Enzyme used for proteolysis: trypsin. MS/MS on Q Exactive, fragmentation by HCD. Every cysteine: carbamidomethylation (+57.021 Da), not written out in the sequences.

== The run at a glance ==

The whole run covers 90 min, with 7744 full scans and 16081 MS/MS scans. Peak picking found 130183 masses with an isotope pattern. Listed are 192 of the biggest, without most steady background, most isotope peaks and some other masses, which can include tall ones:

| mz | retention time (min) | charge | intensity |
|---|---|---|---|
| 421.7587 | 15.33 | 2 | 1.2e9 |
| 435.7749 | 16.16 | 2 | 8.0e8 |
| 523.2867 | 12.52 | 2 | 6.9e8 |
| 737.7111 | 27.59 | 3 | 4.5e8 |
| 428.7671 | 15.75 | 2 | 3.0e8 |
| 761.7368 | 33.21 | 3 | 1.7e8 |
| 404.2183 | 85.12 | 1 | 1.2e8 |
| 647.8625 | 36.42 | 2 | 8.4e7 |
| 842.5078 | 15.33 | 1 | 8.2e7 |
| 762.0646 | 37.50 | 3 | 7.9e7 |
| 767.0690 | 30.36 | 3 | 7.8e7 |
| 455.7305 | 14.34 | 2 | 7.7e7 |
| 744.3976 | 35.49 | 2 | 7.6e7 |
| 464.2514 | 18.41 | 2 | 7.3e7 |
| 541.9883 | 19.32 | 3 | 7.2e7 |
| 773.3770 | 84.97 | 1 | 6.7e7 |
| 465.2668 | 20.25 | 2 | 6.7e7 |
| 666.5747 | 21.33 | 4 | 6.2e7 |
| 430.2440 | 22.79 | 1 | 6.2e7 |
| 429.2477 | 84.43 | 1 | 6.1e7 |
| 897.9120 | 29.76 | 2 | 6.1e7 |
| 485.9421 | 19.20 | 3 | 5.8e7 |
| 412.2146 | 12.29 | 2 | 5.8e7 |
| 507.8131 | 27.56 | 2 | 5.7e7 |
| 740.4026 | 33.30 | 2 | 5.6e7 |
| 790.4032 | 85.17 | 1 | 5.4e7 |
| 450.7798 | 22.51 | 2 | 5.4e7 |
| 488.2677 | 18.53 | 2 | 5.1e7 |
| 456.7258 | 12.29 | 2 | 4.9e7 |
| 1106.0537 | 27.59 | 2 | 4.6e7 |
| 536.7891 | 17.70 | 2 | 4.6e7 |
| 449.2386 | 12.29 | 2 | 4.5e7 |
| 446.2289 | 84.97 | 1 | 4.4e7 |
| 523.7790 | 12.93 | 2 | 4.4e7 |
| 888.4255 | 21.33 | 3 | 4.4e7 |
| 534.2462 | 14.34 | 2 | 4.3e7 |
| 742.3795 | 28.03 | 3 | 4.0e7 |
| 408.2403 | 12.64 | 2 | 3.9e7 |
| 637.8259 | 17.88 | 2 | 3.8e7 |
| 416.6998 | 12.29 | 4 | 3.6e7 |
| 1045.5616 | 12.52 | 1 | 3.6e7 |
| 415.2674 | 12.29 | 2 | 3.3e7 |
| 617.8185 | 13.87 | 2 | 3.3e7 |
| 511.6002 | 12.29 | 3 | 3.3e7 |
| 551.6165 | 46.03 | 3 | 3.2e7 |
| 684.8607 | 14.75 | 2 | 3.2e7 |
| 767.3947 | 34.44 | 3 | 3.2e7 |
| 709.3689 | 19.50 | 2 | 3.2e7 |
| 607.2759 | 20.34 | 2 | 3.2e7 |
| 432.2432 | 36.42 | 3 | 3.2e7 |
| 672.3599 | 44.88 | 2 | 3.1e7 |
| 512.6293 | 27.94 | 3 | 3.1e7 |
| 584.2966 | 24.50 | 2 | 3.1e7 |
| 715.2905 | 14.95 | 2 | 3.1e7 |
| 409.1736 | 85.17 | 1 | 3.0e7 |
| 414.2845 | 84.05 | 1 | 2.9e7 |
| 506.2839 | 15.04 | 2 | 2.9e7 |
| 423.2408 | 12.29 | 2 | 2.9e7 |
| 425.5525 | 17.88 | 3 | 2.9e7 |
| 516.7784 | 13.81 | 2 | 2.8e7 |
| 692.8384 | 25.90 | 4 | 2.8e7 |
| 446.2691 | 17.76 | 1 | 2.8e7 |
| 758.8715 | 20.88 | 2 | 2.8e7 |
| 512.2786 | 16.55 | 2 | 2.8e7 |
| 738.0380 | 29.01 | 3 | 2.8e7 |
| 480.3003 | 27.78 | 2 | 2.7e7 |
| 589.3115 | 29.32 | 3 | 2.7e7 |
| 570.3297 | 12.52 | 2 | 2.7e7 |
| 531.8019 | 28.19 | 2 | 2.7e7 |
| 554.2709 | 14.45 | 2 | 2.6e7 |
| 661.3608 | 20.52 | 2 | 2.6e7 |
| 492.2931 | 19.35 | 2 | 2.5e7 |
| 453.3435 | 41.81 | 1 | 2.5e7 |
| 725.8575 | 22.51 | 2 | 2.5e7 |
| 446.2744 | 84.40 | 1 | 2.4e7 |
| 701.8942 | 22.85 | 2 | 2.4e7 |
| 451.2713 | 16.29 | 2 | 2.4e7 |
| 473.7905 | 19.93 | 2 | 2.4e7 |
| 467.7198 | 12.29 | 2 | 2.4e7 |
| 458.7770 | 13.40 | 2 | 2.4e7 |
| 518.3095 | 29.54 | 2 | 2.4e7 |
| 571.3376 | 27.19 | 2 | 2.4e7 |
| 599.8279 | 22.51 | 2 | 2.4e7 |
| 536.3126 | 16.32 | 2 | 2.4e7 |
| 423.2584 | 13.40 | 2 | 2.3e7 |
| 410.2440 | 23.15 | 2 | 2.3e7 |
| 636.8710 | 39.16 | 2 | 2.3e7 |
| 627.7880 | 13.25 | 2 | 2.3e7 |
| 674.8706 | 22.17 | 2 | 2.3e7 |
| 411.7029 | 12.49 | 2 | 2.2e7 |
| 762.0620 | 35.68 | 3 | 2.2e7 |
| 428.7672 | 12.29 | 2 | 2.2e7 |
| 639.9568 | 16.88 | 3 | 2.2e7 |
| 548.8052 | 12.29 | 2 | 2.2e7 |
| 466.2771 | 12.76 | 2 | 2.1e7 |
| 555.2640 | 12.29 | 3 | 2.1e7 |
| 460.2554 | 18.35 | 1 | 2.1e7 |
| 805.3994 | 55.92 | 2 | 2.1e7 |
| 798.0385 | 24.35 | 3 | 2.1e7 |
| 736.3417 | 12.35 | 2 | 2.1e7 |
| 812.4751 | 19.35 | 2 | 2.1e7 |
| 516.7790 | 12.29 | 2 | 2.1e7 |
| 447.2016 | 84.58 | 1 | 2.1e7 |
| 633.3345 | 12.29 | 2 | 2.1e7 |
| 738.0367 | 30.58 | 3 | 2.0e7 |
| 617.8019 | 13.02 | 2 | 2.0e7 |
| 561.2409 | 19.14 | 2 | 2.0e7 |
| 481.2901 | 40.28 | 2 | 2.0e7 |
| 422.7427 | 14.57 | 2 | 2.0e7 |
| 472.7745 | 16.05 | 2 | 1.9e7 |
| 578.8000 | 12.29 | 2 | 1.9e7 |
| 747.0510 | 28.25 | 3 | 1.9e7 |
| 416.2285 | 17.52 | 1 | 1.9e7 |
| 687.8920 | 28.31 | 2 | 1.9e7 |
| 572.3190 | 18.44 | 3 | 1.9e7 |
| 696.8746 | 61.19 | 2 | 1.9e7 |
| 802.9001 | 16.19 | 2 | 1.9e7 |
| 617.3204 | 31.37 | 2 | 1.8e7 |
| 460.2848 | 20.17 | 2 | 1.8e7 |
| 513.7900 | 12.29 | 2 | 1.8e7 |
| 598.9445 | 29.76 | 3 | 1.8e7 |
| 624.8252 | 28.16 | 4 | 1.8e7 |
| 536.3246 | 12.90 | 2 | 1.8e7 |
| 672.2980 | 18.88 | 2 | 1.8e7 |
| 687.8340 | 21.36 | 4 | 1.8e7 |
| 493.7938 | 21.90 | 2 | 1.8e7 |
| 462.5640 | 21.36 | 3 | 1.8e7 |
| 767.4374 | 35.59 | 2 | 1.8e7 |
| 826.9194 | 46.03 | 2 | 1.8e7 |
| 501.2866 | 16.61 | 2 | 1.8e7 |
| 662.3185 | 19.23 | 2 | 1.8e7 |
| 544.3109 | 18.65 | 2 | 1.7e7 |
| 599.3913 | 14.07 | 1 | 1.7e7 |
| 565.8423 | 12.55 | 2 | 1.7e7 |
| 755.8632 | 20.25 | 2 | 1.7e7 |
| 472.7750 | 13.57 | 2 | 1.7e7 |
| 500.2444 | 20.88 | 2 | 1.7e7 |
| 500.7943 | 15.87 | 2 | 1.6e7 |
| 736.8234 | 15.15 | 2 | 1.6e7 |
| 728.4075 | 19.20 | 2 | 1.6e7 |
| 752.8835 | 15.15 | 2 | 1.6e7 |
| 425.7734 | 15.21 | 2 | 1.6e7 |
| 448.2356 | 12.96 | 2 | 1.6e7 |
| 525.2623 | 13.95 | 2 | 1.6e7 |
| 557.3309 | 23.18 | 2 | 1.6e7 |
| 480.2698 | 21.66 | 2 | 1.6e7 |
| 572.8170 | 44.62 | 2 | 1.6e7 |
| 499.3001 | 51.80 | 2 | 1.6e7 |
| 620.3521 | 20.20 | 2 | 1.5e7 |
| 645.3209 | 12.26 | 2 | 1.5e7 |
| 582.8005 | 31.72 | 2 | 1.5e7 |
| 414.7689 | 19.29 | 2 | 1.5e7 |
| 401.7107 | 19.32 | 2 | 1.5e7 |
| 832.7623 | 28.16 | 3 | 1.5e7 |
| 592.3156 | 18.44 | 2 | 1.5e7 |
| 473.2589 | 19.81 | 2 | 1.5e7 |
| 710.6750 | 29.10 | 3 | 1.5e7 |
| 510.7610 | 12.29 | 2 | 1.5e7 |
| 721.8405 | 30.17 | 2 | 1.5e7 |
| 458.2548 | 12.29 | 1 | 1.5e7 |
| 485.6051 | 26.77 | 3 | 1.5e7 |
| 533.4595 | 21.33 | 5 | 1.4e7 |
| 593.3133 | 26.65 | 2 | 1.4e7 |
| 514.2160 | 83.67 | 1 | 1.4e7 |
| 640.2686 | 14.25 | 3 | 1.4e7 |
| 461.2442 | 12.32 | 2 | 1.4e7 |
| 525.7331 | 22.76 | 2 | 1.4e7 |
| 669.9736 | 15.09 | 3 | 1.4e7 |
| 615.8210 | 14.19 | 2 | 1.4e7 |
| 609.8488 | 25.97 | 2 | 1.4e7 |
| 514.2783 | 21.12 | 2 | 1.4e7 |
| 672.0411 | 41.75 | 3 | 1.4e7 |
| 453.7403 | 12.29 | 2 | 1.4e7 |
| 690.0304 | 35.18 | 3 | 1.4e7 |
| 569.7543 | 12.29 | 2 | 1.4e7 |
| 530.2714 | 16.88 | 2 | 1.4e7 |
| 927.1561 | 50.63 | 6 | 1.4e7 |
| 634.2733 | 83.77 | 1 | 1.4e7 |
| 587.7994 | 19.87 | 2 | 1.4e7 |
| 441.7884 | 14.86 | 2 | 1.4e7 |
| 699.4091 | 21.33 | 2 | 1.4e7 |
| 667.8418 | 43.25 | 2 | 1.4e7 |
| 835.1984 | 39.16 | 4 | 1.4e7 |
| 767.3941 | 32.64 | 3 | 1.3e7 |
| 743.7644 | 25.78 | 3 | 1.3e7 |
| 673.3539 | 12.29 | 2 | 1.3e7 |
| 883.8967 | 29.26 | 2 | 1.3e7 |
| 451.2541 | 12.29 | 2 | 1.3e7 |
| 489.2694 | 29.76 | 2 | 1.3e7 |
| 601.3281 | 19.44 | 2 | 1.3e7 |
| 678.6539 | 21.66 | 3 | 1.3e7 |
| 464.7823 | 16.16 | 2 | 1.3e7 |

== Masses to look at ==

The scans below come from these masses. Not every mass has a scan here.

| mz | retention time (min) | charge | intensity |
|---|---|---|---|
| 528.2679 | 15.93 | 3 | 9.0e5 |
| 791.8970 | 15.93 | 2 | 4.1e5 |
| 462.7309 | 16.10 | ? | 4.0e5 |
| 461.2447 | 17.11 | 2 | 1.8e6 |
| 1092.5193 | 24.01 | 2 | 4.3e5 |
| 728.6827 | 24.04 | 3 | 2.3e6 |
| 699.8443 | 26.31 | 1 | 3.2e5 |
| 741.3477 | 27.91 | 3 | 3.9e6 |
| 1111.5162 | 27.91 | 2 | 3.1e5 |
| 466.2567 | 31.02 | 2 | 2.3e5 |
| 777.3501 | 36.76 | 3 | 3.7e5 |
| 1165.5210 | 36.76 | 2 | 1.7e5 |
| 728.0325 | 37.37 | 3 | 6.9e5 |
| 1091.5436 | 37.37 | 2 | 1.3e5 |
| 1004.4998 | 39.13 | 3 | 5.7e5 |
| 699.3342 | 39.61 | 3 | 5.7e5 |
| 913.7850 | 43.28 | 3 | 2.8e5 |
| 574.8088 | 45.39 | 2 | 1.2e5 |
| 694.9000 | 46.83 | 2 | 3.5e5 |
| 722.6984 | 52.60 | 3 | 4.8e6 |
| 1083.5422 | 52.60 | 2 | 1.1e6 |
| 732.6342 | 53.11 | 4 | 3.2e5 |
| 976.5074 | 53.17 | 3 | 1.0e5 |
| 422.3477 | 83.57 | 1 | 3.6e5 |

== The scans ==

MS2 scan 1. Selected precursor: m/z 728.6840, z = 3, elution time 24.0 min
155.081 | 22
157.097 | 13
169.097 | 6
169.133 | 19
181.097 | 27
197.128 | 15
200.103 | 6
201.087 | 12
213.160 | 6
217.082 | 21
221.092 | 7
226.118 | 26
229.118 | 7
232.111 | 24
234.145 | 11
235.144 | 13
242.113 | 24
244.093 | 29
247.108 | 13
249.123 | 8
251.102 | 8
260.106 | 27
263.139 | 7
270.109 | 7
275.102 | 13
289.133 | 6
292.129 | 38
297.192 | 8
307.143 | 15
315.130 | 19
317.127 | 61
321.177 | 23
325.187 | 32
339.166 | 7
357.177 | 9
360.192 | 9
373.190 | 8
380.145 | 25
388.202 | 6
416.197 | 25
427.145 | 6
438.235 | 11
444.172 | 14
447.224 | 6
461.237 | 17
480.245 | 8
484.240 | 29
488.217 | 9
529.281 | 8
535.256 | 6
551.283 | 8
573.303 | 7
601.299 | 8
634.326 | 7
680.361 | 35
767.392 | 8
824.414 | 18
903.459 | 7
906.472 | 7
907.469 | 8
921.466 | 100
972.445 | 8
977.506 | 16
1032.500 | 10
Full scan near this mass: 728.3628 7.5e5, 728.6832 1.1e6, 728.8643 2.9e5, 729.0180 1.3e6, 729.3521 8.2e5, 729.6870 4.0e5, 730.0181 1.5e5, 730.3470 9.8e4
Assignments: 157.097 [b2]; 234.145 [y2]; 242.113 [int. PGS]; 289.133 [a3]; 315.130 [int. DQA]; 317.127 [b3]; 321.177 [y3]; 339.166 [int. PGSP]; 357.177 [int. IDQ]; 360.192 [int. PVY]; 373.190 [int. CVI]; 388.202 [a4]; 416.197 [b4]; 438.235 [int. PGSPV]; 444.172 [int. DQAE]; 447.224 [int. SPVY]; 461.237 [y9++]; 484.240 [y4]; 488.217 [int. CVID]; 529.281 [b5]; 601.299 [int. PGSPVY]; 680.361 [y6]; 767.392 [y7]; 824.414 [y8]; 903.459 [y9-H2O]; 921.466 [y9]; 972.445 [b9]; 1032.500 [y10-NH3]
Assignment: GVCVIDQAEYQPGSPVYSSK, probability 99%

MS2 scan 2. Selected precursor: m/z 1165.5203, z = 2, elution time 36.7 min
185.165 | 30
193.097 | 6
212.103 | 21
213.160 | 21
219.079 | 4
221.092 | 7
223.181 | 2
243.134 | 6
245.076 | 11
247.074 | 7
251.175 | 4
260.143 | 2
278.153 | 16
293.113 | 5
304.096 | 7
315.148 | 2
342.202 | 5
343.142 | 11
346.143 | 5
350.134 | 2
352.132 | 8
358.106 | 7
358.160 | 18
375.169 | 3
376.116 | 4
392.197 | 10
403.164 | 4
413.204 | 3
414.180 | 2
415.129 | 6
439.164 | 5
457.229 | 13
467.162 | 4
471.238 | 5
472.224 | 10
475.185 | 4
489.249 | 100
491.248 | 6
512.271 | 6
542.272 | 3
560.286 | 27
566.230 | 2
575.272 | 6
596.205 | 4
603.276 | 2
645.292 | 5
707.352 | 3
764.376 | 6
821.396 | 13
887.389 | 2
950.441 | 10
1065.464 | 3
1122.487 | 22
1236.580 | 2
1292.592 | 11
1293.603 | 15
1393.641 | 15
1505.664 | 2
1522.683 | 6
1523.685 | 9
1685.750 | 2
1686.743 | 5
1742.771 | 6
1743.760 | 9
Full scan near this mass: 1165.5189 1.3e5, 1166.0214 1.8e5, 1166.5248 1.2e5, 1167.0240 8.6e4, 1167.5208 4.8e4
Assignments: 185.165 [a2]; 193.097 [int. GY-CO]; 212.103 [int. PN]; 213.160 [b2]; 219.079 [int. DM-CO]; 221.092 [int. GY]; 243.134 [int. LE]; 245.076 [int. ED]; 247.074 [int. DM]; 260.143 [y2-H2O]; 278.153 [y2]; 293.113 [int. YE]; 304.096 [int. DMG]; 342.202 [b3]; 343.142 [int. PNM]; 350.134 [int. GYE]; 352.132 [int. MGY]; 358.106 [int. EDM-H2O]; 358.160 [int. LED]; 375.169 [y3-NH3]; 376.116 [int. EDM]; 392.197 [y3]; 414.180 [int. APNM]; 457.229 [b4]; 467.162 [int. DMGY]; 471.238 [y4-H2O]; 472.224 [y4-NH3]; 489.249 [y4]; 560.286 [y5]; 645.292 [b6]; 707.352 [y6]; 764.376 [y7]; 821.396 [y8]; 950.441 [y9]; 1065.464 [y10]; 1122.487 [y11]; 1292.592 [y13]; 1293.603 [y13 M+1]; 1393.641 [y14]; 1505.664 [y15-NH3]; 1522.683 [y15]; 1523.685 [y15 M+1]; 1685.750 [y16]; 1742.771 [y17]; 1743.760 [y17 M+1]
Assignment: VLEDMGYETGLGDEGGFAPNMK, probability 99%

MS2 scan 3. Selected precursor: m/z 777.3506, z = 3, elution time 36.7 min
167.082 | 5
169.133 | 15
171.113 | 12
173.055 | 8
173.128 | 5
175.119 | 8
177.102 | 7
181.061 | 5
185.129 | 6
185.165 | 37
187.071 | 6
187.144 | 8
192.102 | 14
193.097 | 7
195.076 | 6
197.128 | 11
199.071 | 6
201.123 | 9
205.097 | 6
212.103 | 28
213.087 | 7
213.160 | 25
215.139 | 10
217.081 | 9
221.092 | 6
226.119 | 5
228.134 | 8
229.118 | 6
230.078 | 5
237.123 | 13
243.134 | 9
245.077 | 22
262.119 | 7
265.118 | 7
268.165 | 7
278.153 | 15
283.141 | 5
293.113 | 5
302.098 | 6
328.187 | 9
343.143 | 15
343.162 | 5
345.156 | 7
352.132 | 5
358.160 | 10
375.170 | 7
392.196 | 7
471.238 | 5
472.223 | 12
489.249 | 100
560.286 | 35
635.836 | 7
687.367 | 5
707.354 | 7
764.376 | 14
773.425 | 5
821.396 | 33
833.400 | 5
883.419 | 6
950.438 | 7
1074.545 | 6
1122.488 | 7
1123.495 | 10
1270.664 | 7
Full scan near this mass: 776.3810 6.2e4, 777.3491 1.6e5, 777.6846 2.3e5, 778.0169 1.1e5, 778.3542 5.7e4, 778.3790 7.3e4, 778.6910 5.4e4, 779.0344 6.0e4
Same neutral mass as scan 2, in a different charge state and at about the same time. Shared peaks include scan 2's y3, y4, y5, y6, y7, y8, y9 and y11.
Assignments: 171.113 [int. GL]; 173.055 [int. GD]; 177.102 [int. GF-CO]; 185.165 [a2]; 187.071 [int. EG]; 193.097 [int. GY-CO]; 205.097 [int. GF]; 212.103 [int. PN]; 213.160 [b2]; 215.139 [int. LE-CO]; 217.081 [int. ED-CO]; 221.092 [int. GY]; 228.134 [int. GLG]; 243.134 [int. LE]; 245.077 [int. ED]; 262.119 [int. GGF]; 265.118 [int. YE-CO]; 278.153 [y2]; 283.141 [int. APN]; 293.113 [int. YE]; 302.098 [int. GDE]; 343.143 [int. PNM]; 343.162 [int. GLGD]; 352.132 [int. MGY]; 358.160 [int. LED]; 375.170 [y3-NH3]; 392.196 [y3]; 471.238 [y4-H2O]; 472.223 [y4-NH3]; 489.249 [y4]; 560.286 [y5]; 707.354 [y6]; 764.376 [y7]; 821.396 [y8]; 950.438 [y9]; 1122.488 [y11]; 1123.495 [y11 M+1]
Assignment: VLEDMGYETGLGDEGGFAPNMK, probability 90%

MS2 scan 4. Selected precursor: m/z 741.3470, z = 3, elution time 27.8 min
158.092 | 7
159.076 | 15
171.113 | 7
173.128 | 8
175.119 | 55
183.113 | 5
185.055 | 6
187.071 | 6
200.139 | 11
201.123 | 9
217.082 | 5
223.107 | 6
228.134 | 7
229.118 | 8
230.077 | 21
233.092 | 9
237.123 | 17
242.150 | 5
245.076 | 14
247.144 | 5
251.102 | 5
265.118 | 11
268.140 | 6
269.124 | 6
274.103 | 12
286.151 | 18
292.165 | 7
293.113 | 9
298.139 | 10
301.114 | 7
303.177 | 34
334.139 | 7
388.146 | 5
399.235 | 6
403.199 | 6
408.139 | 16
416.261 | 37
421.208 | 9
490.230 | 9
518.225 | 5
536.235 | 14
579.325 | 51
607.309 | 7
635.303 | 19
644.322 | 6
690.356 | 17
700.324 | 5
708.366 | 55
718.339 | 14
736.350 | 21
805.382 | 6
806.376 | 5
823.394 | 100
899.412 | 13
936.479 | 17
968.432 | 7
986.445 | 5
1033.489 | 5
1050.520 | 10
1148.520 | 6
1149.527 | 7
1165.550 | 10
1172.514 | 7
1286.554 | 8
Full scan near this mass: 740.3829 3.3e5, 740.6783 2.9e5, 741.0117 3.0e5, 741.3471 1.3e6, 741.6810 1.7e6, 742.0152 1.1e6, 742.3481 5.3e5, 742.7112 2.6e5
Assignments: 158.092 [y1-NH3]; 159.076 [int. SA]; 173.128 [int. VT-CO]; 175.119 [y1]; 183.113 [int. VT-H2O]; 187.071 [int. AD]; 200.139 [int. NL-CO]; 201.123 [int. VT]; 217.082 [int. ED-CO]; 223.107 [int. YS-CO]; 228.134 [int. NL]; 229.118 [int. LD]; 230.077 [int. DN]; 233.092 [int. YS-H2O]; 237.123 [int. TY-CO]; 242.150 [int. LQ]; 245.076 [int. ED]; 251.102 [int. YS]; 265.118 [int. TY]; 274.103 [int. SAD]; 286.151 [y2-NH3]; 292.165 [b2]; 293.113 [int. YE]; 301.114 [int. ADN]; 303.177 [y2]; 388.146 [int. SADN]; 399.235 [y3-NH3]; 403.199 [b3-H2O]; 408.139 [int. YED]; 416.261 [y3]; 421.208 [b3]; 518.225 [b4-H2O]; 536.235 [b4]; 579.325 [y4]; 607.309 [a5]; 635.303 [b5]; 690.356 [y5-H2O]; 700.324 [b12++]; 708.366 [y5]; 718.339 [b6-H2O]; 736.350 [b6]; 805.382 [y6-H2O]; 823.394 [y6]; 899.412 [b7]; 936.479 [y7]; 968.432 [b8-H2O]; 986.445 [b8]; 1033.489 [y8-NH3]; 1050.520 [y8]; 1148.520 [y9-NH3]; 1149.527 [y9-NH3 M+1]; 1165.550 [y9]; 1172.514 [b10]; 1286.554 [b11]
Assignment: KYEDVTYSADNLDEYLQR, probability 99%

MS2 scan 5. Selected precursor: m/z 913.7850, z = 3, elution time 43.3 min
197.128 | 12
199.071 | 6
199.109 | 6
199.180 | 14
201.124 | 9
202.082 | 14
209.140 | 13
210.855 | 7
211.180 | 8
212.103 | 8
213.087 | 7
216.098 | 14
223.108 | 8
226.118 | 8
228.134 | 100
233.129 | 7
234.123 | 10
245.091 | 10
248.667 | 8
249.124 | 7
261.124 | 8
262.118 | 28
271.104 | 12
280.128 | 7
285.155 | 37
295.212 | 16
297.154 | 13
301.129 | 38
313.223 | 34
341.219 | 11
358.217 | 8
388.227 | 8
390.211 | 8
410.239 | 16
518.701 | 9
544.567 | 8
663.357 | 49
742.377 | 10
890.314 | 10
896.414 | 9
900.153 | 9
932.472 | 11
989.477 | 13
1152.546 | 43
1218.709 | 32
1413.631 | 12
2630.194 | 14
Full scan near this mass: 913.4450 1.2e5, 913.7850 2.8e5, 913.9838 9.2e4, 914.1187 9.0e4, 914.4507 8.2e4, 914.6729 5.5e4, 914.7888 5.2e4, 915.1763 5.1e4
Assignments: 212.103 [int. GGP]; 228.134 [b3]; 285.155 [int. GIN]; 313.223 [a4]; 341.219 [b4]; 388.227 [y3]; 663.357 [y5]; 932.472 [y8]; 989.477 [y9]; 1152.546 [y10]
Assignment: GLGINFSQTFGIDHVYGGPDFQNVR via the M+1 peak, probability 85%

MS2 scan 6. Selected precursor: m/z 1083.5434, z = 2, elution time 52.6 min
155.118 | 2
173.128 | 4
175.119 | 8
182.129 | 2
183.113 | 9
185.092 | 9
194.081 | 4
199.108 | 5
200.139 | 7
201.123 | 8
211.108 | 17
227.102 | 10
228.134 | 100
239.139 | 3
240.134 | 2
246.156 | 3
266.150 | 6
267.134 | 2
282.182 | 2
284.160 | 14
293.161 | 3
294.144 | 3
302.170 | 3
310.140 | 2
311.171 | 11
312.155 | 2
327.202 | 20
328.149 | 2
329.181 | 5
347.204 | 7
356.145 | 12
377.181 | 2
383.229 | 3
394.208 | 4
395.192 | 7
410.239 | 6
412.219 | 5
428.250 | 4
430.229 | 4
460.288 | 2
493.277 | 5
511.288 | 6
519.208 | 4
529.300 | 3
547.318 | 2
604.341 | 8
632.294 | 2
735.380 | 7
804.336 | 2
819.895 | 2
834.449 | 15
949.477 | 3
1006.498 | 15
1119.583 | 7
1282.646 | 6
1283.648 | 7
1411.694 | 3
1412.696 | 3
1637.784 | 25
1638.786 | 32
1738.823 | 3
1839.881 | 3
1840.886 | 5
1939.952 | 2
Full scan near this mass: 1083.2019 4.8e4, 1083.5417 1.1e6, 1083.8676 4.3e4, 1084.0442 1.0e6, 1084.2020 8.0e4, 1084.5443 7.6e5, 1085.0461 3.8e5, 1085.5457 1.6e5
Assignments: 173.128 [int. VT-CO]; 175.119 [y1]; 183.113 [int. VT-H2O]; 199.108 [int. TP]; 200.139 [a2]; 201.123 [int. VT]; 211.108 [b2-NH3]; 227.102 [int. PE]; 228.134 [b2]; 246.156 [y2]; 284.160 [int. VTT-H2O]; 302.170 [int. VTT]; 310.140 [int. TPE-H2O]; 311.171 [int. QVT-H2O]; 327.202 [b3]; 328.149 [int. TPE]; 329.181 [int. QVT]; 347.204 [y3]; 356.145 [int. PEE]; 410.239 [b4-H2O]; 428.250 [b4]; 430.229 [int. QVTT]; 460.288 [y4]; 511.288 [b5-H2O]; 519.208 [int. PEEY]; 529.300 [b5]; 547.318 [y5]; 604.341 [y6]; 632.294 [int. PEEYL]; 735.380 [y7]; 834.449 [y8]; 949.477 [y9]; 1006.498 [y10]; 1119.583 [y11]; 1282.646 [y12]; 1283.648 [y12 M+1]; 1411.694 [y13]; 1412.696 [y13 M+1]; 1637.784 [y15]; 1638.786 [y15 M+1]; 1738.823 [y16]; 1839.881 [y17]; 1840.886 [y17 M+1]
Assignment: VQVTTPEEYLGDVMGSITAR, probability 99%

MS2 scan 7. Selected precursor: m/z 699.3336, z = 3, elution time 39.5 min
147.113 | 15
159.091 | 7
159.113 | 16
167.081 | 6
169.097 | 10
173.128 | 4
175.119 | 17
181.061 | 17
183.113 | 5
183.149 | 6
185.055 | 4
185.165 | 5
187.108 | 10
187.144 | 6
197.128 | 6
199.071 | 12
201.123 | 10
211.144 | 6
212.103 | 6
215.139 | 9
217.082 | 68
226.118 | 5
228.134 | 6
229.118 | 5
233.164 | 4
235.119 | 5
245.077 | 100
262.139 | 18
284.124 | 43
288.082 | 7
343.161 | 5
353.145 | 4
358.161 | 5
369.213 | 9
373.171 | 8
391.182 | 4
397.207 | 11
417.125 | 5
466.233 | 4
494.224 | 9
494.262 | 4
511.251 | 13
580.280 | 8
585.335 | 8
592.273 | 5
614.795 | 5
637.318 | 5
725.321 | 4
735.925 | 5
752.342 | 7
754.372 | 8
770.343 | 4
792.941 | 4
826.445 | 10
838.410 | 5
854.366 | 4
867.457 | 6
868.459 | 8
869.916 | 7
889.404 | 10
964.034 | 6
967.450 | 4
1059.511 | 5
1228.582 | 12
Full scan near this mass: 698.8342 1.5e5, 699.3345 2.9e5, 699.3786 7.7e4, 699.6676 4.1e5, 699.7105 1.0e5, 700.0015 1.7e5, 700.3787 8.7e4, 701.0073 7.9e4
Assignments: 147.113 [y1]; 169.097 [int. PA]; 183.149 [int. LP-CO]; 201.123 [int. DL-CO]; 211.144 [int. LP]; 212.103 [int. NP]; 217.082 [a2]; 228.134 [int. LN]; 229.118 [int. DL]; 245.077 [b2]; 262.139 [y2]; 284.124 [int. PAD]; 343.161 [int. DLN]; 358.161 [b3]; 373.171 [y3-H2O]; 391.182 [y3]; 397.207 [int. LPAD]; 511.251 [int. PADLN]; 580.280 [y15+++]; 592.273 [int. PLEHD]; 614.795 [y10++]; 637.318 [y5]; 752.342 [y6]; 869.916 [y15++]; 889.404 [y7]; 1228.582 [y10]
Assignment: DELPADLNPLEHDFVEDK, probability 99%

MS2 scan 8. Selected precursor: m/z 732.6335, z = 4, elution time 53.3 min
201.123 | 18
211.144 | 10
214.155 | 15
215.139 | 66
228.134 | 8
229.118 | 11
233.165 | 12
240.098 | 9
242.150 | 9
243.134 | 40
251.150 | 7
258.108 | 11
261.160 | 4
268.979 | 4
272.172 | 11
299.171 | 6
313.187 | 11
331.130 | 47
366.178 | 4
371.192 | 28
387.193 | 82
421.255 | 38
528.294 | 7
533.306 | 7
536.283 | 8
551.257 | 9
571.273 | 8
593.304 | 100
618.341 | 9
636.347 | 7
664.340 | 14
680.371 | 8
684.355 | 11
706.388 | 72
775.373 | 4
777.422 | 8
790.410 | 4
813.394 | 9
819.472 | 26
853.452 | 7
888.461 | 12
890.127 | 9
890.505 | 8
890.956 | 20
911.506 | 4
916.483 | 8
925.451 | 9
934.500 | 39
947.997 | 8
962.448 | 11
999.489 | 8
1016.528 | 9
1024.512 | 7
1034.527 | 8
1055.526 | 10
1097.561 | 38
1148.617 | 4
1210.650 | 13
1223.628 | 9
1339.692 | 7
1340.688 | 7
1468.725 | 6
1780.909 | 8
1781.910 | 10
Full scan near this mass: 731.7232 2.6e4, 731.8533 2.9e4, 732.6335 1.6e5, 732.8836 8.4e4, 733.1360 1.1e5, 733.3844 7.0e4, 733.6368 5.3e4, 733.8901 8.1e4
Assignments: 201.123 [int. LD-CO]; 211.144 [int. IP]; 214.155 [int. QI-CO]; 215.139 [a2]; 228.134 [int. NL]; 229.118 [int. LD]; 240.098 [int. EQ-H2O]; 242.150 [int. QI]; 243.134 [b2]; 251.150 [int. HI]; 258.108 [int. EQ]; 299.171 [int. IAN]; 313.187 [int. QIA]; 366.178 [int. LDH]; 371.192 [b3]; 421.255 [y3]; 536.283 [y4]; 571.273 [int. PSKEE]; 593.304 [y5]; 684.355 [int. PSKEEL]; 706.388 [y6]; 790.410 [y13-NH3++]; 819.472 [y7]; 890.956 [y15++]; 916.483 [y8-H2O]; 934.500 [y8]; 1034.527 [b9]; 1097.561 [y9]; 1210.650 [y10]; 1339.692 [y11]; 1340.688 [y11 M+1]; 1468.725 [y12]; 1780.909 [y15]; 1781.910 [y15 M+1]
Assignment: IEQIANLDHIPSKEELYDILGDFVR, probability 99%

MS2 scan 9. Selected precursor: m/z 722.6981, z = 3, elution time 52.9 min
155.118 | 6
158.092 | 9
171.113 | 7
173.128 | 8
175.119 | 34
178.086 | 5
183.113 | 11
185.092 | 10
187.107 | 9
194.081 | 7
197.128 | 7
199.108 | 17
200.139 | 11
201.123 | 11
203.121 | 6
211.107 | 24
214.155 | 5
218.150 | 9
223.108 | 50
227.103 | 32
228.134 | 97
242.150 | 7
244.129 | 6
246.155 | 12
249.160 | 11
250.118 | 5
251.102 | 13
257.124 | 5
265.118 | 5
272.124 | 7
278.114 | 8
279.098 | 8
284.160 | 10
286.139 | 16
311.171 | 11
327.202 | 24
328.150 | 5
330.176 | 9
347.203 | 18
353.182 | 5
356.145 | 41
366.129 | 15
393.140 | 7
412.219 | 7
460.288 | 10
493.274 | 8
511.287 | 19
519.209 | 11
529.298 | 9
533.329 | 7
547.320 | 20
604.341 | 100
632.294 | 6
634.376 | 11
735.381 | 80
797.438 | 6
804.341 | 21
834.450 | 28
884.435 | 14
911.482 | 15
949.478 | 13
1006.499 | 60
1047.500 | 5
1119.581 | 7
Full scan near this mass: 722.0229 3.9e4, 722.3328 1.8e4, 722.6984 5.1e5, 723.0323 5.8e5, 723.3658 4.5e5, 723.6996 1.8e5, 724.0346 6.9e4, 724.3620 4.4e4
Same neutral mass as scan 6, at another charge and at about the same time. The peaks in common include scan 6's y4, y5, y6, y7, y8, y9, y10 and y11.
Assignments: 158.092 [y1-NH3]; 171.113 [int. LG]; 173.128 [int. VT-CO]; 175.119 [y1]; 183.113 [int. VT-H2O]; 199.108 [int. TP]; 200.139 [a2]; 201.123 [int. VT]; 211.107 [b2-NH3]; 227.103 [int. PE]; 228.134 [b2]; 246.155 [y2]; 272.124 [int. GDV]; 286.139 [int. LGD]; 327.202 [b3]; 328.150 [int. TPE]; 330.176 [y3-NH3]; 347.203 [y3]; 356.145 [int. PEE]; 460.288 [y4]; 511.287 [b5-H2O]; 519.209 [int. PEEY]; 529.298 [b5]; 547.320 [y5]; 604.341 [y6]; 632.294 [int. PEEYL]; 735.381 [y7]; 834.450 [y8]; 884.435 [b8]; 949.478 [y9]; 1006.499 [y10]; 1047.500 [b9]; 1119.581 [y11]
Assignment: VQVTTPEEYLGDVMGSITAR, probability 99%

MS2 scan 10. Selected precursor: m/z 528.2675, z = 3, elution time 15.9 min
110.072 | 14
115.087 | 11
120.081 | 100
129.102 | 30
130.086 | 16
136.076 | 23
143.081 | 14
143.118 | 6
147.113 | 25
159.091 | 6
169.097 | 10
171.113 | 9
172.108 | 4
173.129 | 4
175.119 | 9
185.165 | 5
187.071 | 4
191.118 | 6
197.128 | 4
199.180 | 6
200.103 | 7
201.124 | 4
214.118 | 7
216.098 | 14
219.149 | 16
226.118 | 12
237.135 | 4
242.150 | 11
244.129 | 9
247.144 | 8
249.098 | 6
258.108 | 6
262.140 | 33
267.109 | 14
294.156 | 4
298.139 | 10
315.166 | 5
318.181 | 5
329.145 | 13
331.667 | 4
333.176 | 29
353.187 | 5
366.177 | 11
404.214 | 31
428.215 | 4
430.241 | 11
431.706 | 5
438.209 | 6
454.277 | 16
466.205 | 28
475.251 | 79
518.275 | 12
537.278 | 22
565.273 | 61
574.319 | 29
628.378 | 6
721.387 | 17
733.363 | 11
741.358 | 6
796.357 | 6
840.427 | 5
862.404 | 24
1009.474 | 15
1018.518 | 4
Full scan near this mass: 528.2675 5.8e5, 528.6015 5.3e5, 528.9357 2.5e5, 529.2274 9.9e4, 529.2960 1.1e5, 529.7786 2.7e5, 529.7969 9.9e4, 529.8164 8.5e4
Assignments: 110.072 [Imm-H]; 115.087 [int. AA-CO]; 120.081 [Imm-F]; 129.102 [y1-H2O]; 130.086 [y1-NH3]; 143.081 [int. AA]; 143.118 [int. VA-CO]; 147.113 [y1]; 169.097 [int. PA]; 171.113 [int. VA]; 172.108 [a2]; 187.071 [int. AD]; 197.128 [int. VP]; 200.103 [b2]; 214.118 [int. AAA]; 219.149 [int. FV-CO]; 237.135 [int. HV]; 242.150 [int. VAA]; 244.129 [y2-H2O]; 247.144 [int. FV]; 249.098 [int. EH-H2O]; 258.108 [int. QE]; 262.140 [y2]; 267.109 [int. EH]; 298.139 [int. PAE]; 315.166 [y3-H2O]; 318.181 [int. FVA]; 329.145 [b3]; 331.667 [b6++]; 333.176 [y3]; 366.177 [int. EHV]; 404.214 [y4]; 431.706 [b8++]; 438.209 [a4]; 466.205 [b4]; 475.251 [y5]; 537.278 [a5]; 565.273 [b5]; 574.319 [y6]; 721.387 [y7]; 733.363 [b7]; 862.404 [b8]; 1009.474 [b9]; 1018.518 [y10]
Assignment: AQEHVPAEFVAAADK, probability 99%

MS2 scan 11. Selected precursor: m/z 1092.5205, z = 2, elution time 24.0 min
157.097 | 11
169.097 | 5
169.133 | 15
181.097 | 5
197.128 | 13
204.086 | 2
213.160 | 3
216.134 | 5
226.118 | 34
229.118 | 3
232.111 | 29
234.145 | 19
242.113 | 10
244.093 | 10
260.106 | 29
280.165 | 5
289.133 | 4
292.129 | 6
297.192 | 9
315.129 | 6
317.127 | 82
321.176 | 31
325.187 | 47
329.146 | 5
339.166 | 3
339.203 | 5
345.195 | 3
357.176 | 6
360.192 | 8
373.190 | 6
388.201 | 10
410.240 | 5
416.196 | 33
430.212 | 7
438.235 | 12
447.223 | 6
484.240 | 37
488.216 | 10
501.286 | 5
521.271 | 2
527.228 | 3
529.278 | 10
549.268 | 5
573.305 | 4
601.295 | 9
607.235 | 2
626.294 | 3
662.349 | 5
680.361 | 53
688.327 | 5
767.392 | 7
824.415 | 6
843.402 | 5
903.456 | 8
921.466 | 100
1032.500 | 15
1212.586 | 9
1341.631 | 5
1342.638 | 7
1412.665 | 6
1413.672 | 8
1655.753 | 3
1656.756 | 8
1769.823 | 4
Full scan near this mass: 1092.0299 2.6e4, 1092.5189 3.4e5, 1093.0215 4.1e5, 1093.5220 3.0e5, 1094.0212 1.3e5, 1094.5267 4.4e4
The same neutral mass as scan 1, in a different charge state and at about the same time. The peaks in common include that scan's b5, y2, y3, y4, y6, y7, y8 and y9.
Assignments: 157.097 [b2]; 169.133 [int. PV-CO]; 197.128 [int. PV]; 213.160 [int. VI]; 216.134 [y2-H2O]; 226.118 [int. QP]; 229.118 [int. ID]; 232.111 [int. VC-CO]; 234.145 [y2]; 242.113 [int. PGS]; 244.093 [int. DQ]; 260.106 [int. VC]; 289.133 [a3]; 292.129 [int. YQ]; 315.129 [int. DQA]; 317.127 [b3]; 321.176 [y3]; 329.146 [int. QAE]; 339.166 [int. PGSP]; 357.176 [int. IDQ]; 360.192 [int. PVY]; 373.190 [int. CVI]; 388.201 [a4]; 416.196 [b4]; 438.235 [int. PGSPV]; 447.223 [int. SPVY]; 484.240 [y4]; 488.216 [int. CVID]; 501.286 [a5]; 529.278 [b5]; 601.295 [int. PGSPVY]; 626.294 [b6-H2O]; 662.349 [y6-H2O]; 680.361 [y6]; 767.392 [y7]; 824.415 [y8]; 843.402 [b8]; 903.456 [y9-H2O]; 921.466 [y9]; 1032.500 [y10-NH3]; 1212.586 [y11]; 1341.631 [y12]; 1342.638 [y12 M+1]; 1412.665 [y13]; 1413.672 [y13 M+1]; 1655.753 [y15]
Assignment: GVCVIDQAEYQPGSPVYSSK, probability 99%

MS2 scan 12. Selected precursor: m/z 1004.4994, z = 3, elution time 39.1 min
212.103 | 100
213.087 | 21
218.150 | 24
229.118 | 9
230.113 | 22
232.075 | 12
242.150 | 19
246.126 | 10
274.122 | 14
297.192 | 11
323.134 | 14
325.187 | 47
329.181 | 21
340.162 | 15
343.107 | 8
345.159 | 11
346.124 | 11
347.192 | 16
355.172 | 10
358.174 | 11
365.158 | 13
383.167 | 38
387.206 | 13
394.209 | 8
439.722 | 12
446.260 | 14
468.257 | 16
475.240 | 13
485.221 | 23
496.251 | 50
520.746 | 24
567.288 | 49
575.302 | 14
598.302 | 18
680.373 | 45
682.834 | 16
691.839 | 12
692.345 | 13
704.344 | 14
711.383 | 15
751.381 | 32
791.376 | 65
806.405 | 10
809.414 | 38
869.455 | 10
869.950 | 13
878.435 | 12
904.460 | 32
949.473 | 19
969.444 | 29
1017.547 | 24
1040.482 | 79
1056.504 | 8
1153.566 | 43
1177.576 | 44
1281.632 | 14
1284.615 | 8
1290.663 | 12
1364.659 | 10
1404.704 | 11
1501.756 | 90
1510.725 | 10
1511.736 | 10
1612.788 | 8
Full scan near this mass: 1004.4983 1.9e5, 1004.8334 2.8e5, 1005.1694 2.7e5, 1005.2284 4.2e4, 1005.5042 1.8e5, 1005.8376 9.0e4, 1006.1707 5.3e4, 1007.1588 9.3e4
Assignments: 212.103 [int. PN]; 218.150 [y2]; 229.118 [int. EV]; 230.113 [int. QT]; 232.075 [int. CA]; 242.150 [int. LQ]; 246.126 [int. IC-CO]; 274.122 [int. IC]; 325.187 [int. PNI]; 329.181 [y3-H2O]; 340.162 [int. QPN]; 345.159 [int. CAL]; 346.124 [int. SEE]; 347.192 [y3]; 355.172 [a4]; 358.174 [int. QTQ]; 365.158 [b4-H2O]; 383.167 [b4]; 387.206 [int. ICL]; 446.260 [y4]; 468.257 [a5]; 485.221 [int. PNIC]; 496.251 [b5]; 520.746 [b10++]; 567.288 [b6]; 575.302 [y5]; 598.302 [int. PNICL]; 680.373 [b7]; 682.834 [b13-H2O++]; 691.839 [b13++]; 692.345 [b13++ M+1]; 704.344 [y6]; 711.383 [int. PNICLI]; 751.381 [y13++]; 791.376 [y7]; 806.405 [y14-H2O++]; 809.414 [b8]; 904.460 [y8]; 969.444 [b9]; 1017.547 [y9]; 1040.482 [b10]; 1153.566 [b11]; 1177.576 [y10]; 1281.632 [b12]; 1290.663 [y11]; 1364.659 [b13-H2O]; 1404.704 [y12]; 1501.756 [y13]; 1510.725 [b14]; 1511.736 [b14 M+1]; 1612.788 [y14-NH3]
Assignment: SASHIALECALQTQPNICLISEEVEAK, probability 99%

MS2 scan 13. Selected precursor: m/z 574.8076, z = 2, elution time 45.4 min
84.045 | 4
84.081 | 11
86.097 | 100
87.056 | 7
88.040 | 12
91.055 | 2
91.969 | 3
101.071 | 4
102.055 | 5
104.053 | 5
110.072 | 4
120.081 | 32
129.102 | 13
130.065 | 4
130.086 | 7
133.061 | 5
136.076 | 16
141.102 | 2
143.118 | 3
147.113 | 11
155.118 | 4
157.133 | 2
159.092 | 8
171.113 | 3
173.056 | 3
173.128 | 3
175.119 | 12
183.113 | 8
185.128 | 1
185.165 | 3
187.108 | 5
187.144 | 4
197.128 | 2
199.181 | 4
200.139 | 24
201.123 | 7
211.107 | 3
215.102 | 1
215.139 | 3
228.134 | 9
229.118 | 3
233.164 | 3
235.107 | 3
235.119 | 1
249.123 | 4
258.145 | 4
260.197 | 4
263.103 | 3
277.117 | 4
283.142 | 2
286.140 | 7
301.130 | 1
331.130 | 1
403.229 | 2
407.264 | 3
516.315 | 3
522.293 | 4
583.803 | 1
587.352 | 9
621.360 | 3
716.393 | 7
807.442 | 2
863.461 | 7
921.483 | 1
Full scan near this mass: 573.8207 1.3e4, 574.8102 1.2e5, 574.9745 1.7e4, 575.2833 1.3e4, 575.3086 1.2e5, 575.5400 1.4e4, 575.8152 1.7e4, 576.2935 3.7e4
Assignments: 84.081 [Imm-K-NH3]; 86.097 [Imm-L/I]; 87.056 [a1]; 88.040 [Imm-D]; 120.081 [Imm-F]; 129.102 [y1-H2O]; 130.086 [y1-NH3]; 147.113 [y1]; 159.092 [Imm-W]; 187.108 [int. VD-CO]; 200.139 [a2]; 211.107 [b2-NH3]; 215.102 [int. VD]; 228.134 [b2]; 235.107 [int. DF-CO]; 260.197 [y2]; 263.103 [int. DF]; 301.130 [int. NW]; 407.264 [y3]; 522.293 [y4]; 621.360 [y5]; 807.442 [y6]; 921.483 [y7]
Assignment: NLNWVDFLK, probability 99%

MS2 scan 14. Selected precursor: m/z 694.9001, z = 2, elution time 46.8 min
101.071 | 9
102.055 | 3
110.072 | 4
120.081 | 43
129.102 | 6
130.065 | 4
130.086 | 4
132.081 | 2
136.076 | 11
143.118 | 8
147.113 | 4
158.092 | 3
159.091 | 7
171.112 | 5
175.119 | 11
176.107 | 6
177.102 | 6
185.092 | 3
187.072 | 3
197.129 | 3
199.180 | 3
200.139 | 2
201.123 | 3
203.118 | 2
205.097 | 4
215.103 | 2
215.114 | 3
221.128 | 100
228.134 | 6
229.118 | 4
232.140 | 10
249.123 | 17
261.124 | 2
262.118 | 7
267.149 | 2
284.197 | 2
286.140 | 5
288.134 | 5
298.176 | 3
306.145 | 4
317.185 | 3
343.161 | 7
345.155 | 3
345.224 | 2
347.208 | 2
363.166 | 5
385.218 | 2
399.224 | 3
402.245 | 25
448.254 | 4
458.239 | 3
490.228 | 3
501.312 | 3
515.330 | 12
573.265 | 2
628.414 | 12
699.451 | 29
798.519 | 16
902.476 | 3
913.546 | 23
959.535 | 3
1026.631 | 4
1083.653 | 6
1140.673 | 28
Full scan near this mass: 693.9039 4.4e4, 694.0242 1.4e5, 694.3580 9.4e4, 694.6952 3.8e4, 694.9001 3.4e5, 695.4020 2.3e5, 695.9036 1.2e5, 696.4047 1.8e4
Assignments: 120.081 [Imm-F]; 143.118 [int. GL-CO]; 158.092 [y1-NH3]; 171.112 [int. GL]; 175.119 [y1]; 177.102 [int. FG-CO]; 201.123 [int. LD-CO]; 205.097 [int. FG]; 215.103 [int. DV]; 215.114 [y2-NH3]; 221.128 [a2]; 228.134 [int. GGL]; 229.118 [int. LD]; 232.140 [y2]; 249.123 [b2]; 262.118 [int. FGG]; 284.197 [int. VAL]; 286.140 [int. GLD]; 288.134 [b3-H2O]; 306.145 [b3]; 343.161 [int. GGLD]; 345.155 [b4-H2O]; 345.224 [y3]; 363.166 [b4]; 385.218 [y4-NH3]; 399.224 [int. LDVA]; 402.245 [y4]; 458.239 [b5-H2O]; 515.330 [y5]; 573.265 [b6-H2O]; 628.414 [y6]; 699.451 [y7]; 798.519 [y8]; 913.546 [y9]; 1026.631 [y10]; 1083.653 [y11]; 1140.673 [y12]
Assignment: TFGGLDVALIGIGR, probability 40%; or TFGGLDVALLGIGR, probability 40%; or TFGGLDVAILGIGR, probability 15%
These differ only by I and L, which have the same mass.

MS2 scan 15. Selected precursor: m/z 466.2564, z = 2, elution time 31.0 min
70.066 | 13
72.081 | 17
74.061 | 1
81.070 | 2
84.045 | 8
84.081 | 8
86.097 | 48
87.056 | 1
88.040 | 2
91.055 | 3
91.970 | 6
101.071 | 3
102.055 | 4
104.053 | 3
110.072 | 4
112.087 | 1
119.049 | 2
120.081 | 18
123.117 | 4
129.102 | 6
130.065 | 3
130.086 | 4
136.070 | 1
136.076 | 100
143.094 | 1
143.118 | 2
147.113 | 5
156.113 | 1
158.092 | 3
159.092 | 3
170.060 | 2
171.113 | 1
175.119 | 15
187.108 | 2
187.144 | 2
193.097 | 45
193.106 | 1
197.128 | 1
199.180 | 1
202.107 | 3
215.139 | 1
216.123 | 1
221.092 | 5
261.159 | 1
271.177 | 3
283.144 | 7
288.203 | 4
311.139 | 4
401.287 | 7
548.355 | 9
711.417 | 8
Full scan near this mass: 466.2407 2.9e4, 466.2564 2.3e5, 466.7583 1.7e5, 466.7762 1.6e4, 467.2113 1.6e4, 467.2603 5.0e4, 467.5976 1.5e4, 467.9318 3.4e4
Assignments: 86.097 [Imm-L/I]; 112.087 [Imm-R-NH3]; 120.081 [Imm-F]; 136.076 [Imm-Y]; 158.092 [y1-NH3]; 175.119 [y1]; 193.097 [a2]; 221.092 [b2]; 261.159 [int. FL]; 271.177 [y2-NH3]; 283.144 [int. YF-CO]; 288.203 [y2]; 311.139 [int. YF]; 401.287 [y3]; 548.355 [y4]; 711.417 [y5]
Assignment: GYYFLLR, probability 98%

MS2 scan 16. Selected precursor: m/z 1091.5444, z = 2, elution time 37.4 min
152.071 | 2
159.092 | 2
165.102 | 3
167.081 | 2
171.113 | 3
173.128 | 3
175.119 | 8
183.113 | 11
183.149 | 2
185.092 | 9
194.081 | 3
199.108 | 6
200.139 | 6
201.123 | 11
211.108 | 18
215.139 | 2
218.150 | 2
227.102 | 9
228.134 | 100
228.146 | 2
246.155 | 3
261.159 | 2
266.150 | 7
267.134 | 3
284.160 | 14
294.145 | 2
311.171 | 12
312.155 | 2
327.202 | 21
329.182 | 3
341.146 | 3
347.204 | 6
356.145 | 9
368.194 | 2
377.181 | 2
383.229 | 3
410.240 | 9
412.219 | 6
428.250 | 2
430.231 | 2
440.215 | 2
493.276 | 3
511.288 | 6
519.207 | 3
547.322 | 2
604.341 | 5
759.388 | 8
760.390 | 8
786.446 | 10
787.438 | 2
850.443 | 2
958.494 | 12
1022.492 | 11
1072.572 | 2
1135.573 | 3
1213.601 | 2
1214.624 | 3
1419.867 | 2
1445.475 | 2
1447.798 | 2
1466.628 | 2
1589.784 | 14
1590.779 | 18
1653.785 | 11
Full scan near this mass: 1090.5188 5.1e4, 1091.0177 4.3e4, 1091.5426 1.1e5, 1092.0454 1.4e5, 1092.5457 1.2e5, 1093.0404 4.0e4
Compared with scan 9, this peptide measures about 16.00 Da heavier. Shared peaks include scan 9's b2, b3, y1, y2, y3, y5 and y6. Moved by the same mass: that scan's y8 to 850.443, y10 to 1022.492, y11 to 1135.573.
Assignments: 171.113 [int. LG]; 173.128 [int. VT-CO]; 175.119 [y1]; 183.113 [int. VT-H2O]; 199.108 [int. TP]; 200.139 [a2]; 201.123 [int. VT]; 211.108 [b2-NH3]; 215.139 [int. IT]; 227.102 [int. PE]; 228.134 [b2]; 228.146 [y2-H2O]; 246.155 [y2]; 311.171 [int. QVT-H2O]; 327.202 [b3]; 329.182 [int. QVT]; 347.204 [y3]; 356.145 [int. PEE]; 410.240 [b4-H2O]; 428.250 [b4]; 430.231 [int. QVTT]; 511.288 [b5-H2O]; 519.207 [int. PEEY]; 547.322 [y5]; 604.341 [y6]; 786.446 [y8-CH4SO]; 850.443 [y8]; 958.494 [y10-CH4SO]; 1022.492 [y10]; 1135.573 [y11]; 1589.784 [y15-CH4SO]; 1590.779 [y15-CH4SO M+1]; 1653.785 [y15]
Assignment: VQVTTPEEYLGDVM(+15.99)GSITAR, probability 99%

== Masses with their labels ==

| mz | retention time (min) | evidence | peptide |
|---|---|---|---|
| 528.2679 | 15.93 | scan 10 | AQEHVPAEFVAAADK |
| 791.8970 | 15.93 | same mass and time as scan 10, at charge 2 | AQEHVPAEFVAAADK |
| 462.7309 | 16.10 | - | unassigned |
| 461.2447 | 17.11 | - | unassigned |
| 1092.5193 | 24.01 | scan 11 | GVCVIDQAEYQPGSPVYSSK |
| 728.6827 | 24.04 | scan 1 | GVCVIDQAEYQPGSPVYSSK |
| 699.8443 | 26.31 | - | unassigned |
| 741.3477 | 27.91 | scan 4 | KYEDVTYSADNLDEYLQR |
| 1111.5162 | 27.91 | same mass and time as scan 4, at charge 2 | KYEDVTYSADNLDEYLQR |
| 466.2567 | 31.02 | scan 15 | GYYFLLR |
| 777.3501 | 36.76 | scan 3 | VLEDMGYETGLGDEGGFAPNMK |
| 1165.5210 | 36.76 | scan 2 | VLEDMGYETGLGDEGGFAPNMK |
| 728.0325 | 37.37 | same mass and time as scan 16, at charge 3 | VQVTTPEEYLGDVM(+15.99)GSITAR |
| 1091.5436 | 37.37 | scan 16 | VQVTTPEEYLGDVM(+15.99)GSITAR |
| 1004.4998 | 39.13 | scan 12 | SASHIALECALQTQPNICLISEEVEAK |
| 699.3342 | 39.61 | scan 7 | DELPADLNPLEHDFVEDK |
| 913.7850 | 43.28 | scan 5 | GLGINFSQTFGIDHVYGGPDFQNVR via the M+1 peak |
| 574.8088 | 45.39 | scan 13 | NLNWVDFLK |
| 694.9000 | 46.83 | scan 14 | TFGGLDVALIGIGR (I or L uncertain) |
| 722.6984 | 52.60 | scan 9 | VQVTTPEEYLGDVMGSITAR |
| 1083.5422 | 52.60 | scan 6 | VQVTTPEEYLGDVMGSITAR |
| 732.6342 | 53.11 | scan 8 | IEQIANLDHIPSKEELYDILGDFVR |
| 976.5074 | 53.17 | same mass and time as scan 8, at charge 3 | IEQIANLDHIPSKEELYDILGDFVR |
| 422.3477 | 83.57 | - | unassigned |